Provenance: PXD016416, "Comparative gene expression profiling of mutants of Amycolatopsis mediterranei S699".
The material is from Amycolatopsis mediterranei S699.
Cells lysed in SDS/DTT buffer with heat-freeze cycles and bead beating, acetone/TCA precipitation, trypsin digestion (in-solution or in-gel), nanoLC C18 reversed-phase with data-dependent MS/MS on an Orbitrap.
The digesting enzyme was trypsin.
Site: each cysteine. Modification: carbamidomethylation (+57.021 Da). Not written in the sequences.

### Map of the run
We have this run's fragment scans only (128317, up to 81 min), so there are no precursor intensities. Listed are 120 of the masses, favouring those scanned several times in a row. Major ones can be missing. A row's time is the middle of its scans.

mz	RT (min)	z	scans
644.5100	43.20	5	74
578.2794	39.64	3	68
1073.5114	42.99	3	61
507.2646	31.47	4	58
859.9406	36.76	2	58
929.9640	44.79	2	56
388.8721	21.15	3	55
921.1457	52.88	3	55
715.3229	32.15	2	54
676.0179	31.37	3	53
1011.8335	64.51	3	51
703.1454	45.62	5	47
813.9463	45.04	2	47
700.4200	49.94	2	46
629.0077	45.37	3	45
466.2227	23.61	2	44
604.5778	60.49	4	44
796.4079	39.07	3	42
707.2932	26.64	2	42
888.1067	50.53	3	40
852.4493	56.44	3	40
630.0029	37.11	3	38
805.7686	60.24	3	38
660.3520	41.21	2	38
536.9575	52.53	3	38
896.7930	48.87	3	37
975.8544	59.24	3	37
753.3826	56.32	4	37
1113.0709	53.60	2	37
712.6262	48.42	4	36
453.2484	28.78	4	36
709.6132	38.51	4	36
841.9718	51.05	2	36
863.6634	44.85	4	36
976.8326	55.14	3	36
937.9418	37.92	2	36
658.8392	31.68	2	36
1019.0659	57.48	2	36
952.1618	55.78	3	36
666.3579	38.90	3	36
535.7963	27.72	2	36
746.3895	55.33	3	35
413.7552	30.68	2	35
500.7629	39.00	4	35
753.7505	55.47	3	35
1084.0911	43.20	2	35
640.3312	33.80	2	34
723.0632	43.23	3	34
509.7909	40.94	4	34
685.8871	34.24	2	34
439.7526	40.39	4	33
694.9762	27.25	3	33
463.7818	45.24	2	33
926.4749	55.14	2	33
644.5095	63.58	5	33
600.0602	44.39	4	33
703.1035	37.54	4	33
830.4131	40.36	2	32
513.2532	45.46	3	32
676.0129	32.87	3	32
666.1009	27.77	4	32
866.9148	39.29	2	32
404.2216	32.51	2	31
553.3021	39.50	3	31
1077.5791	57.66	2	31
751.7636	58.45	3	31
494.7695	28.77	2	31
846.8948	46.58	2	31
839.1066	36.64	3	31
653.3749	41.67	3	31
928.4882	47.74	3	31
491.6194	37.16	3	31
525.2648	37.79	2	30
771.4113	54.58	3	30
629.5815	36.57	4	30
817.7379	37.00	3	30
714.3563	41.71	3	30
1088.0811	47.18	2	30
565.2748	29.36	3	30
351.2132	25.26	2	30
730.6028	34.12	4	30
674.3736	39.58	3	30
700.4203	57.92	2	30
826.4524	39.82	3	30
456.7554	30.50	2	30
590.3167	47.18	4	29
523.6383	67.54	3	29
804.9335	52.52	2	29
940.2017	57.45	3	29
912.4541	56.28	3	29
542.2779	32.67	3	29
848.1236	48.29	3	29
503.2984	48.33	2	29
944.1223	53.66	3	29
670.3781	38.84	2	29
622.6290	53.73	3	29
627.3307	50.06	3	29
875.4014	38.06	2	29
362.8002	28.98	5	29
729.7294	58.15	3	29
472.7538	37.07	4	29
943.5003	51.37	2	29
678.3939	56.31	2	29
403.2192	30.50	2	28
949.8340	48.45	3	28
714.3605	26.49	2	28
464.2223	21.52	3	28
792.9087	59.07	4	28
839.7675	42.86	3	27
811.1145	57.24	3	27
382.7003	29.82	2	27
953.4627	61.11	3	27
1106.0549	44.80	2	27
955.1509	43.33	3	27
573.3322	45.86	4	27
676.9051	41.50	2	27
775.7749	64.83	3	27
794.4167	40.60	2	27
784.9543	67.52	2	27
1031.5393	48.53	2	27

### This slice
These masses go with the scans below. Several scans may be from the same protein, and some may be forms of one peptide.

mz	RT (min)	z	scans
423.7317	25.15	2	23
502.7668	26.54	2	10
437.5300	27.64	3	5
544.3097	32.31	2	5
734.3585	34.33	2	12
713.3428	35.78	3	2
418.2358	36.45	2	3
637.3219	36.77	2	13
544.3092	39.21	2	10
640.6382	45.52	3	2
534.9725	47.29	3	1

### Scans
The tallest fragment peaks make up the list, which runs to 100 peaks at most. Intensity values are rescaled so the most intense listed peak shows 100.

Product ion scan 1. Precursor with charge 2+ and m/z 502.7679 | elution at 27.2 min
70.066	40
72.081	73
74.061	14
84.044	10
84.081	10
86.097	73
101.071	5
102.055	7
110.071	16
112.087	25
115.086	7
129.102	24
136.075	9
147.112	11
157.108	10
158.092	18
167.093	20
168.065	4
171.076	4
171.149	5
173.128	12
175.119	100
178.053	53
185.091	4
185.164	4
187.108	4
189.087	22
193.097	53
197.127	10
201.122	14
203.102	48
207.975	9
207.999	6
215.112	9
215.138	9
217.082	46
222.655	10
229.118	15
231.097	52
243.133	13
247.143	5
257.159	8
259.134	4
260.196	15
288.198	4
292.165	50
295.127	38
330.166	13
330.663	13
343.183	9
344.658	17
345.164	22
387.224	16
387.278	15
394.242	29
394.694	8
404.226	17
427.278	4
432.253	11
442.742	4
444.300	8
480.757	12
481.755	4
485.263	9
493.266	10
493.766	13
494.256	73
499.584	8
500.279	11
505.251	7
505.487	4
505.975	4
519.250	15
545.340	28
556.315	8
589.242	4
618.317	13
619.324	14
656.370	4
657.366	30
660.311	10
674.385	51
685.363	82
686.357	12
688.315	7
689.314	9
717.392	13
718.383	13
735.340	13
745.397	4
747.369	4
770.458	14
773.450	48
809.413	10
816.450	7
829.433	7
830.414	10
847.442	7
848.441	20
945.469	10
Assignment: RLTECLGR (confidence 0.98)
Ion assignments: 74.06 is imm(T) | 84.04 is imm(E-H2O) | 86.10 is imm(L/I) | 102.06 is imm(E) | 112.09 is imm(R-NH3) | 157.11 is y1-H2O | 158.09 is y1-NH3 | 175.12 is y1 | 215.11 is y2-NH3 | 330.66 is b5 2+ | 493.77 is prec-H2O 2+ | 494.26 is prec-NH3 2+ | 500.28 is b4 | 505.25 is y4 | 660.31 is b5 | 735.34 is y6 | 830.41 is b7
Looks chimeric with: HAQHDVVVVDTAGR (3+), giving 404.23 is y4 | 519.25 is y5 | 589.24 is b5 | 618.32 is y6 | 688.32 is b6 | 816.45 is y8

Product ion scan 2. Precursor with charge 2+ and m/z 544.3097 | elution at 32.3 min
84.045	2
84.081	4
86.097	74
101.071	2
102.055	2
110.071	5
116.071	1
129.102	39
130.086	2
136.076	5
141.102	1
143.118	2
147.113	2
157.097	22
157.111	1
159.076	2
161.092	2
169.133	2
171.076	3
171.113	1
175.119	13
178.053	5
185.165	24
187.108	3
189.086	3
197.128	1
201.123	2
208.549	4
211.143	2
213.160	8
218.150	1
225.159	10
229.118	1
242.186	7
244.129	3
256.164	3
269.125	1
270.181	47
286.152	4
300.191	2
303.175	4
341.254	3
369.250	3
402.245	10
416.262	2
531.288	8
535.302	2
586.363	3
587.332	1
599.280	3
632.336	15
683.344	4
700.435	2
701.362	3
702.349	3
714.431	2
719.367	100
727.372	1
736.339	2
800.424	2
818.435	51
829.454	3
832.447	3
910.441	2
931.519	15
Assignment: GVLVSTEVQR (confidence 0.99)
Ion assignments: 84.05 is imm(E-H2O) | 86.10 is imm(L/I) | 101.07 is imm(Q) | 102.06 is imm(E) | 129.10 is a2 | 157.10 is b2 | 161.09 is internal-ST-CO | 171.08 is internal-ST-H2O | 175.12 is y1 | 185.17 is internal-VL-CO | 187.11 is internal-VS | 189.09 is internal-ST | 201.12 is internal-EV-CO | 213.16 is internal-VL | 229.12 is internal-EV | 242.19 is a3 | 270.18 is b3 | 286.15 is y2-NH3 | 300.19 is internal-LVS | 303.18 is y2 | 341.25 is a4 | 369.25 is b4 | 402.25 is y3 | 531.29 is y4 | 535.30 is prec-H2O 2+ | 632.34 is y5 | 701.36 is y6-H2O | 719.37 is y6 | 800.42 is y7-H2O | 818.44 is y7 | 931.52 is y8

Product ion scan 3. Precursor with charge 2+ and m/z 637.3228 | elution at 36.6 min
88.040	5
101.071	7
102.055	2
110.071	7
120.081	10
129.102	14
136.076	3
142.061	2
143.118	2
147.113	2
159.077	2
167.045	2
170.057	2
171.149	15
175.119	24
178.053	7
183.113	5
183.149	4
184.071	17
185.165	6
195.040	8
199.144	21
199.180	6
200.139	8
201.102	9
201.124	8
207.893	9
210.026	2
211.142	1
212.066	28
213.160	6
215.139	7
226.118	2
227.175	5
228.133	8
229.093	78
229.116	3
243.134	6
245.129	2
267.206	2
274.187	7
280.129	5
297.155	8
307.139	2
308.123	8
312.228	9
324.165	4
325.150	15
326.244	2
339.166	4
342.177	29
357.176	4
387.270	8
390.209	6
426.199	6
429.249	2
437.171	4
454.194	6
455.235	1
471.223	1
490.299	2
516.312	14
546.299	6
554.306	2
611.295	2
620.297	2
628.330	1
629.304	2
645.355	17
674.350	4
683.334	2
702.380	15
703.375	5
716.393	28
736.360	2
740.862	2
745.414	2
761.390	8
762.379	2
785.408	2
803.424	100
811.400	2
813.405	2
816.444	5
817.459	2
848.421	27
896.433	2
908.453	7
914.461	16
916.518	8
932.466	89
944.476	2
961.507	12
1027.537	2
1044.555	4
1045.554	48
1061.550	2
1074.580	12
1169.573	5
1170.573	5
Assignment: NNLESAEEIVR (confidence 0.99)
Ion assignments: 102.06 is imm(E) | 159.08 is internal-SA | 175.12 is y1 | 185.17 is internal-IV-CO | 200.14 is internal-NL-CO | 212.07 is b2-NH3 | 213.16 is internal-IV | 215.14 is internal-LE-CO | 228.13 is internal-NL | 229.09 is b2 | 243.13 is internal-LE | 274.19 is y2 | 324.17 is b3-H2O | 325.15 is b3-NH3 | 339.17 is internal-NLE-H2O | 342.18 is b3 | 357.18 is internal-NLE | 387.27 is y3 | 454.19 is b4-NH3 | 471.22 is b4 | 516.31 is y4 | 645.36 is y5 | 716.39 is y6 | 785.41 is y7-H2O | 803.42 is y7 | 914.46 is y8-H2O | 932.47 is y8 | 1027.54 is y9-H2O | 1045.55 is y9

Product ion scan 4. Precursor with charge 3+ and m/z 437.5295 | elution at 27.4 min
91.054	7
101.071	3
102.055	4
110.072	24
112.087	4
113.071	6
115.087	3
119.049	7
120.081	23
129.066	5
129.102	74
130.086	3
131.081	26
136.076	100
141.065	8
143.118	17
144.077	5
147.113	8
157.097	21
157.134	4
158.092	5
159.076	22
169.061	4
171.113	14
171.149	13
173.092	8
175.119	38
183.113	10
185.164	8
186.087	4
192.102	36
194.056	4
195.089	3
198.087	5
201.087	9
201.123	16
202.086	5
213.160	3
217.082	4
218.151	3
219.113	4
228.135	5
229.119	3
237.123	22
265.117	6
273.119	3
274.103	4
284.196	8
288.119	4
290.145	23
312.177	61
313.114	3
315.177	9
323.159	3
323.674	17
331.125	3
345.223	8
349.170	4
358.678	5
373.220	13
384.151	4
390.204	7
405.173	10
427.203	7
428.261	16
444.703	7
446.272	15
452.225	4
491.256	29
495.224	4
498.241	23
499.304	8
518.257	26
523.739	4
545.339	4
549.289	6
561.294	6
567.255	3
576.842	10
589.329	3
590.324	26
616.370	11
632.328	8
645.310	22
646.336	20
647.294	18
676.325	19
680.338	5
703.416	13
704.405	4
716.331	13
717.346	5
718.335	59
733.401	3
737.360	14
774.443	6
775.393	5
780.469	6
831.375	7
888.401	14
Assignment: YTGTGDAFADHR (confidence 0.99)
Ion assignments: 110.07 is imm(H) | 112.09 is imm(R-NH3) | 120.08 is imm(F) | 136.08 is imm(Y) | 158.09 is y1-NH3 | 175.12 is y1 | 237.12 is a2 | 265.12 is b2 | 274.10 is internal-TGD | 312.18 is y2 | 323.16 is y5 2+ | 331.13 is internal-GTGD | 358.68 is y6 2+ | 405.17 is b4-H2O | 427.20 is y3 | 444.70 is y8 2+ | 495.22 is y9 2+ | 498.24 is y4 | 523.74 is y10 2+ | 645.31 is y5 | 831.38 is y7 | 888.40 is y8
Looks chimeric with: HGLDNYR (2+), giving 195.09 is b2 | 452.23 is y3 | 567.26 is y4 | 680.34 is y5 | 737.36 is y6

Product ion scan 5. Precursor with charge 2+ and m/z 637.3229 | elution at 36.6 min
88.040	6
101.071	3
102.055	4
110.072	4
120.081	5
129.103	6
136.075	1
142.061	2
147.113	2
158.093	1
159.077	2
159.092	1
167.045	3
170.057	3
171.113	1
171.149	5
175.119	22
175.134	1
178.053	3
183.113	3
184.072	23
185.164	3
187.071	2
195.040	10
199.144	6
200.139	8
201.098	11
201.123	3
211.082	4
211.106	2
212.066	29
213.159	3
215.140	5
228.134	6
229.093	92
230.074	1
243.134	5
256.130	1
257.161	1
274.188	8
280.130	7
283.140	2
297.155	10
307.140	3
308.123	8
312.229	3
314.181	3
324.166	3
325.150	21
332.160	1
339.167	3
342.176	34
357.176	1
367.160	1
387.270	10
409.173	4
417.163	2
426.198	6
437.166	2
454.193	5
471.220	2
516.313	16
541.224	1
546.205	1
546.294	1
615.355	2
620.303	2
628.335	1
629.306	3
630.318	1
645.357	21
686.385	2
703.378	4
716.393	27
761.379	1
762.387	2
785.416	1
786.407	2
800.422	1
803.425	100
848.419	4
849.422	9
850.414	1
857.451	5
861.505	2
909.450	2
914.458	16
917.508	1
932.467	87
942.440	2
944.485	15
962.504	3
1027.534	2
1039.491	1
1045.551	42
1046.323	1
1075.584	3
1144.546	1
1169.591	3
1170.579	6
The same precursor as scan 3 and at about the same time. The peaks in common include scan 3's y2, y3, y4, y5, y6, y7, y8 and y9.
Assignment: NNLESAEEIVR (confidence 0.99)
Ion assignments: 102.06 is imm(E) | 158.09 is y1-NH3 | 159.08 is internal-SA | 175.12 is y1 | 185.16 is internal-IV-CO | 200.14 is internal-NL-CO | 201.10 is a2 | 211.08 is b2-H2O | 212.07 is b2-NH3 | 213.16 is internal-IV | 215.14 is internal-LE-CO | 228.13 is internal-NL | 229.09 is b2 | 243.13 is internal-LE | 257.16 is y2-NH3 | 274.19 is y2 | 314.18 is a3 | 324.17 is b3-H2O | 325.15 is b3-NH3 | 339.17 is internal-NLE-H2O | 342.18 is b3 | 357.18 is internal-NLE | 387.27 is y3 | 417.16 is internal-ESAE | 454.19 is b4-NH3 | 471.22 is b4 | 516.31 is y4 | 541.22 is b5-NH3 | 628.34 is y5-NH3 | 645.36 is y5 | 716.39 is y6 | 785.42 is y7-H2O | 803.43 is y7 | 914.46 is y8-H2O | 932.47 is y8 | 1027.53 is y9-H2O | 1045.55 is y9

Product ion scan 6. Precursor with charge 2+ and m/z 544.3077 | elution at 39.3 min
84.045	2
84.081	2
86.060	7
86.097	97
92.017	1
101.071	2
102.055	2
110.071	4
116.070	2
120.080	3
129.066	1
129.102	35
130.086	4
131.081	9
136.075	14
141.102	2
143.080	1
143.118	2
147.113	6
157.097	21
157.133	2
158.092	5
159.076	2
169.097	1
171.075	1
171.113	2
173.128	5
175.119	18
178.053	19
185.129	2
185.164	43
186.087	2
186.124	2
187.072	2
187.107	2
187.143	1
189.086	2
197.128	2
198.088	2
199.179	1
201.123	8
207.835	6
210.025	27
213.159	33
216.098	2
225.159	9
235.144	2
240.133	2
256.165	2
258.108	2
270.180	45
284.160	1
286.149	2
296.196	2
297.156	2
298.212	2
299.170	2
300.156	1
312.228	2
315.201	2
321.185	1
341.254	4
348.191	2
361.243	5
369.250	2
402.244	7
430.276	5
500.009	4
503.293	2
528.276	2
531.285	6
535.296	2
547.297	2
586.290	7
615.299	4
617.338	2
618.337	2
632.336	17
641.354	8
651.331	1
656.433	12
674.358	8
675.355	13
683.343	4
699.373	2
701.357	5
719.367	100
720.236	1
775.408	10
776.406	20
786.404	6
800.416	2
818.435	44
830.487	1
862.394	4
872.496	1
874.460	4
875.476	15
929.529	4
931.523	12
The same precursor as scan 2, but 7 min later. Shared peaks include that scan's b4, y1, y3, y4, y5, y6, y7 and y8.
Assignment: GVLVSTEVQR (confidence 0.99)
Ion assignments: 84.05 is imm(E-H2O) | 86.10 is imm(L/I) | 101.07 is imm(Q) | 102.06 is imm(E) | 129.10 is a2 | 157.10 is b2 | 158.09 is y1-NH3 | 169.10 is internal-VS-H2O | 171.08 is internal-ST-H2O | 175.12 is y1 | 187.11 is internal-VS | 189.09 is internal-ST | 270.18 is b3 | 286.15 is y2-NH3 | 341.25 is a4 | 369.25 is b4 | 402.24 is y3 | 531.29 is y4 | 632.34 is y5 | 701.36 is y6-H2O | 719.37 is y6 | 818.44 is y7 | 931.52 is y8
Looks chimeric with: VLVTGGTGGIGR (2+), giving 213.16 is b2 | 312.23 is b3 | 617.34 is y7 | 674.36 is y8 | 775.41 is y9

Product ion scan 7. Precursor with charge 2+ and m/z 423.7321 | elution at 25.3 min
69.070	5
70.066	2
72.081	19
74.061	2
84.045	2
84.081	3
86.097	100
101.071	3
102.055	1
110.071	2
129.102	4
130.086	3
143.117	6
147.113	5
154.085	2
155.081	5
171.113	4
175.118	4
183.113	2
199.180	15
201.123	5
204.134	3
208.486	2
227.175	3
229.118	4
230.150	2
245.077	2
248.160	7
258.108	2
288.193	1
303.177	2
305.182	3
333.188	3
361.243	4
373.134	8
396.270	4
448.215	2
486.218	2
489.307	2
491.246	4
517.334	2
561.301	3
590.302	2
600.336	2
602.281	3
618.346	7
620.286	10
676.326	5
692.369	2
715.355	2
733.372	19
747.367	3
Assignment: IDEQITK (confidence 0.99)
Ion assignments: 74.06 is imm(T) | 84.05 is imm(E-H2O) | 84.08 is imm(K-NH3) | 86.10 is imm(L/I) | 101.07 is imm(Q) | 102.06 is imm(E) | 129.10 is y1-H2O | 130.09 is y1-NH3 | 147.11 is y1 | 201.12 is a2 | 229.12 is b2 | 230.15 is y2-H2O | 245.08 is internal-DE | 248.16 is y2 | 258.11 is internal-EQ | 361.24 is y3 | 373.13 is internal-DEQ | 486.22 is b4 | 489.31 is y4 | 600.34 is y5-H2O | 618.35 is y5 | 715.36 is y6-H2O | 733.37 is y6

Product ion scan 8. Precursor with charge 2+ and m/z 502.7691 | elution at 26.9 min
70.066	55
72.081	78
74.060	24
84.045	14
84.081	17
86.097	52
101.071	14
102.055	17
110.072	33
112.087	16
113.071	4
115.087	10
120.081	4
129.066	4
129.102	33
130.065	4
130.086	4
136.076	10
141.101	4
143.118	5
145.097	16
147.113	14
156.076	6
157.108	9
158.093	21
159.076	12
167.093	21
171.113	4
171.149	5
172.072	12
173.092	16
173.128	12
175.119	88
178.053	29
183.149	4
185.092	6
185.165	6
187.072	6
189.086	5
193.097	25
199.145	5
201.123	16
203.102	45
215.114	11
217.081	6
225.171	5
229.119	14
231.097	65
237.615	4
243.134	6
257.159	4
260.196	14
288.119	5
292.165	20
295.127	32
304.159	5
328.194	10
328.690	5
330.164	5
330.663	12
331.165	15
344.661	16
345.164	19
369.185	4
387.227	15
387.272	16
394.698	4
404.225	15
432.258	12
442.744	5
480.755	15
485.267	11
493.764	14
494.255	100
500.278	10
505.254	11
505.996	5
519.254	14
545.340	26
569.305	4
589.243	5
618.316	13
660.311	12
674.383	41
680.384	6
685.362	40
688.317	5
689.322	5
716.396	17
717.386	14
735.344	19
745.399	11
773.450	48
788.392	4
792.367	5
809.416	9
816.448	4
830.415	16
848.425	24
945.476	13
The same precursor as scan 1 and at about the same time. Shared peaks include scan 1's b4, b5, b5 2+, b7, y1, y4 and y6.
Assignment: RLTECLGR (confidence 0.99)
Ion assignments: 74.06 is imm(T) | 84.05 is imm(E-H2O) | 86.10 is imm(L/I) | 102.06 is imm(E) | 112.09 is imm(R-NH3) | 157.11 is y1-H2O | 158.09 is y1-NH3 | 175.12 is y1 | 215.11 is y2-NH3 | 328.19 is y3-NH3 | 330.66 is b5 2+ | 493.76 is prec-H2O 2+ | 494.26 is prec-NH3 2+ | 500.28 is b4 | 505.25 is y4 | 660.31 is b5 | 735.34 is y6 | 830.42 is b7 | 848.43 is y7
Looks chimeric with: HAQHDVVVVDTAGR (3+), giving 404.23 is y4 | 519.25 is y5 | 589.24 is b5 | 618.32 is y6 | 688.32 is b6 | 717.39 is y7

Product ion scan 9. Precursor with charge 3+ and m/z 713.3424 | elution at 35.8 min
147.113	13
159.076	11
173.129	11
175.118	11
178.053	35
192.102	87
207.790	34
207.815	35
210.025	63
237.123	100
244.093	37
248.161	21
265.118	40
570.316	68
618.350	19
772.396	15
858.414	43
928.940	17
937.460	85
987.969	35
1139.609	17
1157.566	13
Relative to scan 4, the neutral mass is about 827.44 Da heavier. Recurring here: that scan's b2. Moved by the same mass, divided by the ion's charge: that scan's y2 to 1139.61 (y9 here), y6 2+ to 772.40 (y13 2+ here), y8 2+ to 858.41 (y15 2+ here), y10 2+ to 937.46 (y17 2+ here).
Assignment: YTGTGDAFADHRIDEQITK (confidence 0.90)
Ion assignments: 147.11 is y1 | 159.08 is internal-TG | 237.12 is a2 | 244.09 is internal-GDA | 248.16 is y2 | 265.12 is b2 | 570.32 is y9 2+ | 618.35 is y5 | 772.40 is y13 2+ | 858.41 is y15 2+ | 928.94 is y17-NH3 2+ | 937.46 is y17 2+ | 987.97 is y18 2+ | 1139.61 is y9

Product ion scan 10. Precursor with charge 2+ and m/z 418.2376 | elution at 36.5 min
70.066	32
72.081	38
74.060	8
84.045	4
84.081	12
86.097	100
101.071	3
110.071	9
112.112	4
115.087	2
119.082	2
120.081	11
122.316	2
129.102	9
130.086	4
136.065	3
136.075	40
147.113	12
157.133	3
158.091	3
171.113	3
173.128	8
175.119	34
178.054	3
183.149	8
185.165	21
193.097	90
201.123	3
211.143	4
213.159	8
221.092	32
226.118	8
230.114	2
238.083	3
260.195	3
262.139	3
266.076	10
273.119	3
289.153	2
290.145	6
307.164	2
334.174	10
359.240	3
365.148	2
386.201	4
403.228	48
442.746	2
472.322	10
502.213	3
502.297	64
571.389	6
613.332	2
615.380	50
Assignment: GYLVIDR (confidence 0.99)
Ion assignments: 72.08 is imm(V) | 86.10 is imm(L/I) | 136.08 is imm(Y) | 158.09 is y1-NH3 | 175.12 is y1 | 185.17 is internal-LV-CO | 193.10 is a2 | 213.16 is internal-LV | 221.09 is b2 | 273.12 is y2-NH3 | 290.15 is y2 | 334.17 is b3 | 386.20 is y3-NH3 | 403.23 is y3 | 502.30 is y4 | 615.38 is y5

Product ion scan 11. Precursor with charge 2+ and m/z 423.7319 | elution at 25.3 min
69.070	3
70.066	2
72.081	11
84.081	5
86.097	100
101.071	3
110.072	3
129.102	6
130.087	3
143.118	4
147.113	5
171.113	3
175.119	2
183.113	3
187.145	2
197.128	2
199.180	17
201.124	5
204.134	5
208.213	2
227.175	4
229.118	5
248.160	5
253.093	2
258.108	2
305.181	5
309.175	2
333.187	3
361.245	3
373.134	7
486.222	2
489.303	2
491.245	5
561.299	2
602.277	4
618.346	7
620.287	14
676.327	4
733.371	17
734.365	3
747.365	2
The same precursor as scan 7 and at about the same time. Recurring here: that scan's b2, b4, y1, y2, y3, y4, y5 and y6.
Assignment: IDEQITK (confidence 0.98)
Ion assignments: 84.08 is imm(K-NH3) | 86.10 is imm(L/I) | 101.07 is imm(Q) | 129.10 is y1-H2O | 130.09 is y1-NH3 | 147.11 is y1 | 201.12 is a2 | 229.12 is b2 | 248.16 is y2 | 258.11 is internal-EQ | 361.25 is y3 | 373.13 is internal-DEQ | 486.22 is b4 | 489.30 is y4 | 618.35 is y5 | 733.37 is y6

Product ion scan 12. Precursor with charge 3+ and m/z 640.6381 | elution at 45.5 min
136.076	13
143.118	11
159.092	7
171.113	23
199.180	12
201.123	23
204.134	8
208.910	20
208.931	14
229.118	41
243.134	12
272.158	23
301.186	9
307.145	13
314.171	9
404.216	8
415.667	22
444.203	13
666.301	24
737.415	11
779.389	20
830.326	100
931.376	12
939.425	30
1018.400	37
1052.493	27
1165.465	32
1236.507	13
Assignment: IGTGLLEAFSTPCEHCK (confidence 0.99)
Ion assignments: 143.12 is a2 | 171.11 is b2 | 243.13 is internal-LE | 272.16 is b3 | 307.15 is y2 | 314.17 is internal-LEA | 415.67 is y6 2+ | 444.20 is y3 | 737.42 is b8-H2O | 830.33 is y6 | 931.38 is y7 | 1018.40 is y8 | 1165.47 is y9 | 1236.51 is y10

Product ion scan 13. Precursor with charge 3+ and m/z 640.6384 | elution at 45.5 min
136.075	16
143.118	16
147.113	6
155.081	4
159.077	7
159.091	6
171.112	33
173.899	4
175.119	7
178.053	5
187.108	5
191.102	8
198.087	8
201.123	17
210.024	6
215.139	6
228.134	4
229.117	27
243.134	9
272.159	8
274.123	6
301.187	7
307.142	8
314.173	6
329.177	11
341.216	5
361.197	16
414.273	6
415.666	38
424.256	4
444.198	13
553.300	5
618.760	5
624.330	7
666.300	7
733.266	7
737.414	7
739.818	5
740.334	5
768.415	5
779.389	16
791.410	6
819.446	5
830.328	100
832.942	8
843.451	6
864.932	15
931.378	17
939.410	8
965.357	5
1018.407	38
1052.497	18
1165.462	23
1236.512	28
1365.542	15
Same precursor as scan 12 and at about the same time. The peaks in common include scan 12's y2, y3, y6, y6 2+, y7, y8, y9 and y10.
Assignment: IGTGLLEAFSTPCEHCK (confidence 0.99)
Ion assignments: 143.12 is a2 | 147.11 is y1 | 159.08 is internal-GT | 171.11 is b2 | 215.14 is internal-LE-CO | 243.13 is internal-LE | 272.16 is b3 | 301.19 is a4 | 307.14 is y2 | 329.18 is b4 | 415.67 is y6 2+ | 424.26 is b5-H2O | 444.20 is y3 | 618.76 is y10 2+ | 733.27 is y5 | 737.41 is b8-H2O | 739.82 is y12 2+ | 830.33 is y6 | 931.38 is y7 | 1018.41 is y8 | 1165.46 is y9 | 1236.51 is y10 | 1365.54 is y11

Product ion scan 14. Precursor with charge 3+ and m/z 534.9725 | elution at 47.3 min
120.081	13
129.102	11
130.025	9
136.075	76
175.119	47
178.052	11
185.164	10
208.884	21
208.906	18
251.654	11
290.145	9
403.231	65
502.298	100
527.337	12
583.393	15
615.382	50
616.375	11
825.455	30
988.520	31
Relative to scan 10, the neutral mass is about 767.44 Da heavier. The peaks in common include that scan's y1, y2, y3, y4 and y5. Moved by the same mass: that scan's b2 to 988.52 (b9 here).
Assignment: KVWLPSGGYLVIDR (confidence 0.99)
Ion assignments: 136.08 is imm(Y) | 175.12 is y1 | 251.65 is y4 2+ | 290.15 is y2 | 403.23 is y3 | 502.30 is y4 | 527.34 is b4 | 615.38 is y5 | 825.46 is b8 | 988.52 is b9

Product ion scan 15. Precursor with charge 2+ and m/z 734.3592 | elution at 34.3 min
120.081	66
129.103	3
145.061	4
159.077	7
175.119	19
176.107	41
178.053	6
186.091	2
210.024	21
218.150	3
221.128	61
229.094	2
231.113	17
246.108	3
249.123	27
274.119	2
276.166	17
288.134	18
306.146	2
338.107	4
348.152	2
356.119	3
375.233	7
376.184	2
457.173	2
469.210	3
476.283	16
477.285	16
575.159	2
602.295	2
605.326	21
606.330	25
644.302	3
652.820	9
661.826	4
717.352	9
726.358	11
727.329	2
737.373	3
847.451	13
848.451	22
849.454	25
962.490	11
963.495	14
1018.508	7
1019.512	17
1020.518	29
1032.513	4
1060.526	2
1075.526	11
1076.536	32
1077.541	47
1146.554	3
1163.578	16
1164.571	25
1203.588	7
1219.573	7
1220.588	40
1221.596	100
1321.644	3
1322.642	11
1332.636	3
Assignment: FTGSGGNLEETVTR (confidence 0.99)
Ion assignments: 120.08 is imm(F) | 175.12 is y1 | 221.13 is a2 | 229.09 is internal-GGN | 231.11 is b2-H2O | 246.11 is internal-TGS | 249.12 is b2 | 276.17 is y2 | 288.13 is b3-H2O | 306.15 is b3 | 375.23 is y3 | 476.28 is y4 | 605.33 is y5 | 847.45 is y7 | 1018.51 is y9 | 1075.53 is y10

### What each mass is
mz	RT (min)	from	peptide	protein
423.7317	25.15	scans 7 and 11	IDEQITK	Ribonuclease E (A0A9R0UBS5)
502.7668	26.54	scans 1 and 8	RLTECLGR	Ribonuclease E (A0A9R0UBS5)
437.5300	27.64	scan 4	YTGTGDAFADHR	Ribonuclease E (A0A9R0UBS5)
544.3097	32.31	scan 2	GVLVSTEVQR	Ribonuclease E (A0A9R0UBS5)
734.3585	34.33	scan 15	FTGSGGNLEETVTR	Ribonuclease E (A0A9R0UBS5)
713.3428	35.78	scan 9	YTGTGDAFADHRIDEQITK	Ribonuclease E (A0A9R0UBS5)
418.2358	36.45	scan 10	GYLVIDR	Ribonuclease E (A0A9R0UBS5)
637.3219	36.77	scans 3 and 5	NNLESAEEIVR	Ribonuclease E (A0A9R0UBS5)
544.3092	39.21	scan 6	GVLVSTEVQR	Ribonuclease E (A0A9R0UBS5)
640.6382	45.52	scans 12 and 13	IGTGLLEAFSTPCEHCK	Ribonuclease E (A0A9R0UBS5)
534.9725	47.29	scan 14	KVWLPSGGYLVIDR	Ribonuclease E (A0A9R0UBS5)

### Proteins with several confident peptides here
- Scans 1, 2, 3, 4, 5, 6, 7, 8, 9, 10, 11, 12, 13, 14 and 15: 10 peptides of Ribonuclease E (RAM_34405, A0A9R0UBS5). These scans cover residues 613-631, 636-649, 663-687, 717-724, 747-763 and 766-775 of its 980 residues.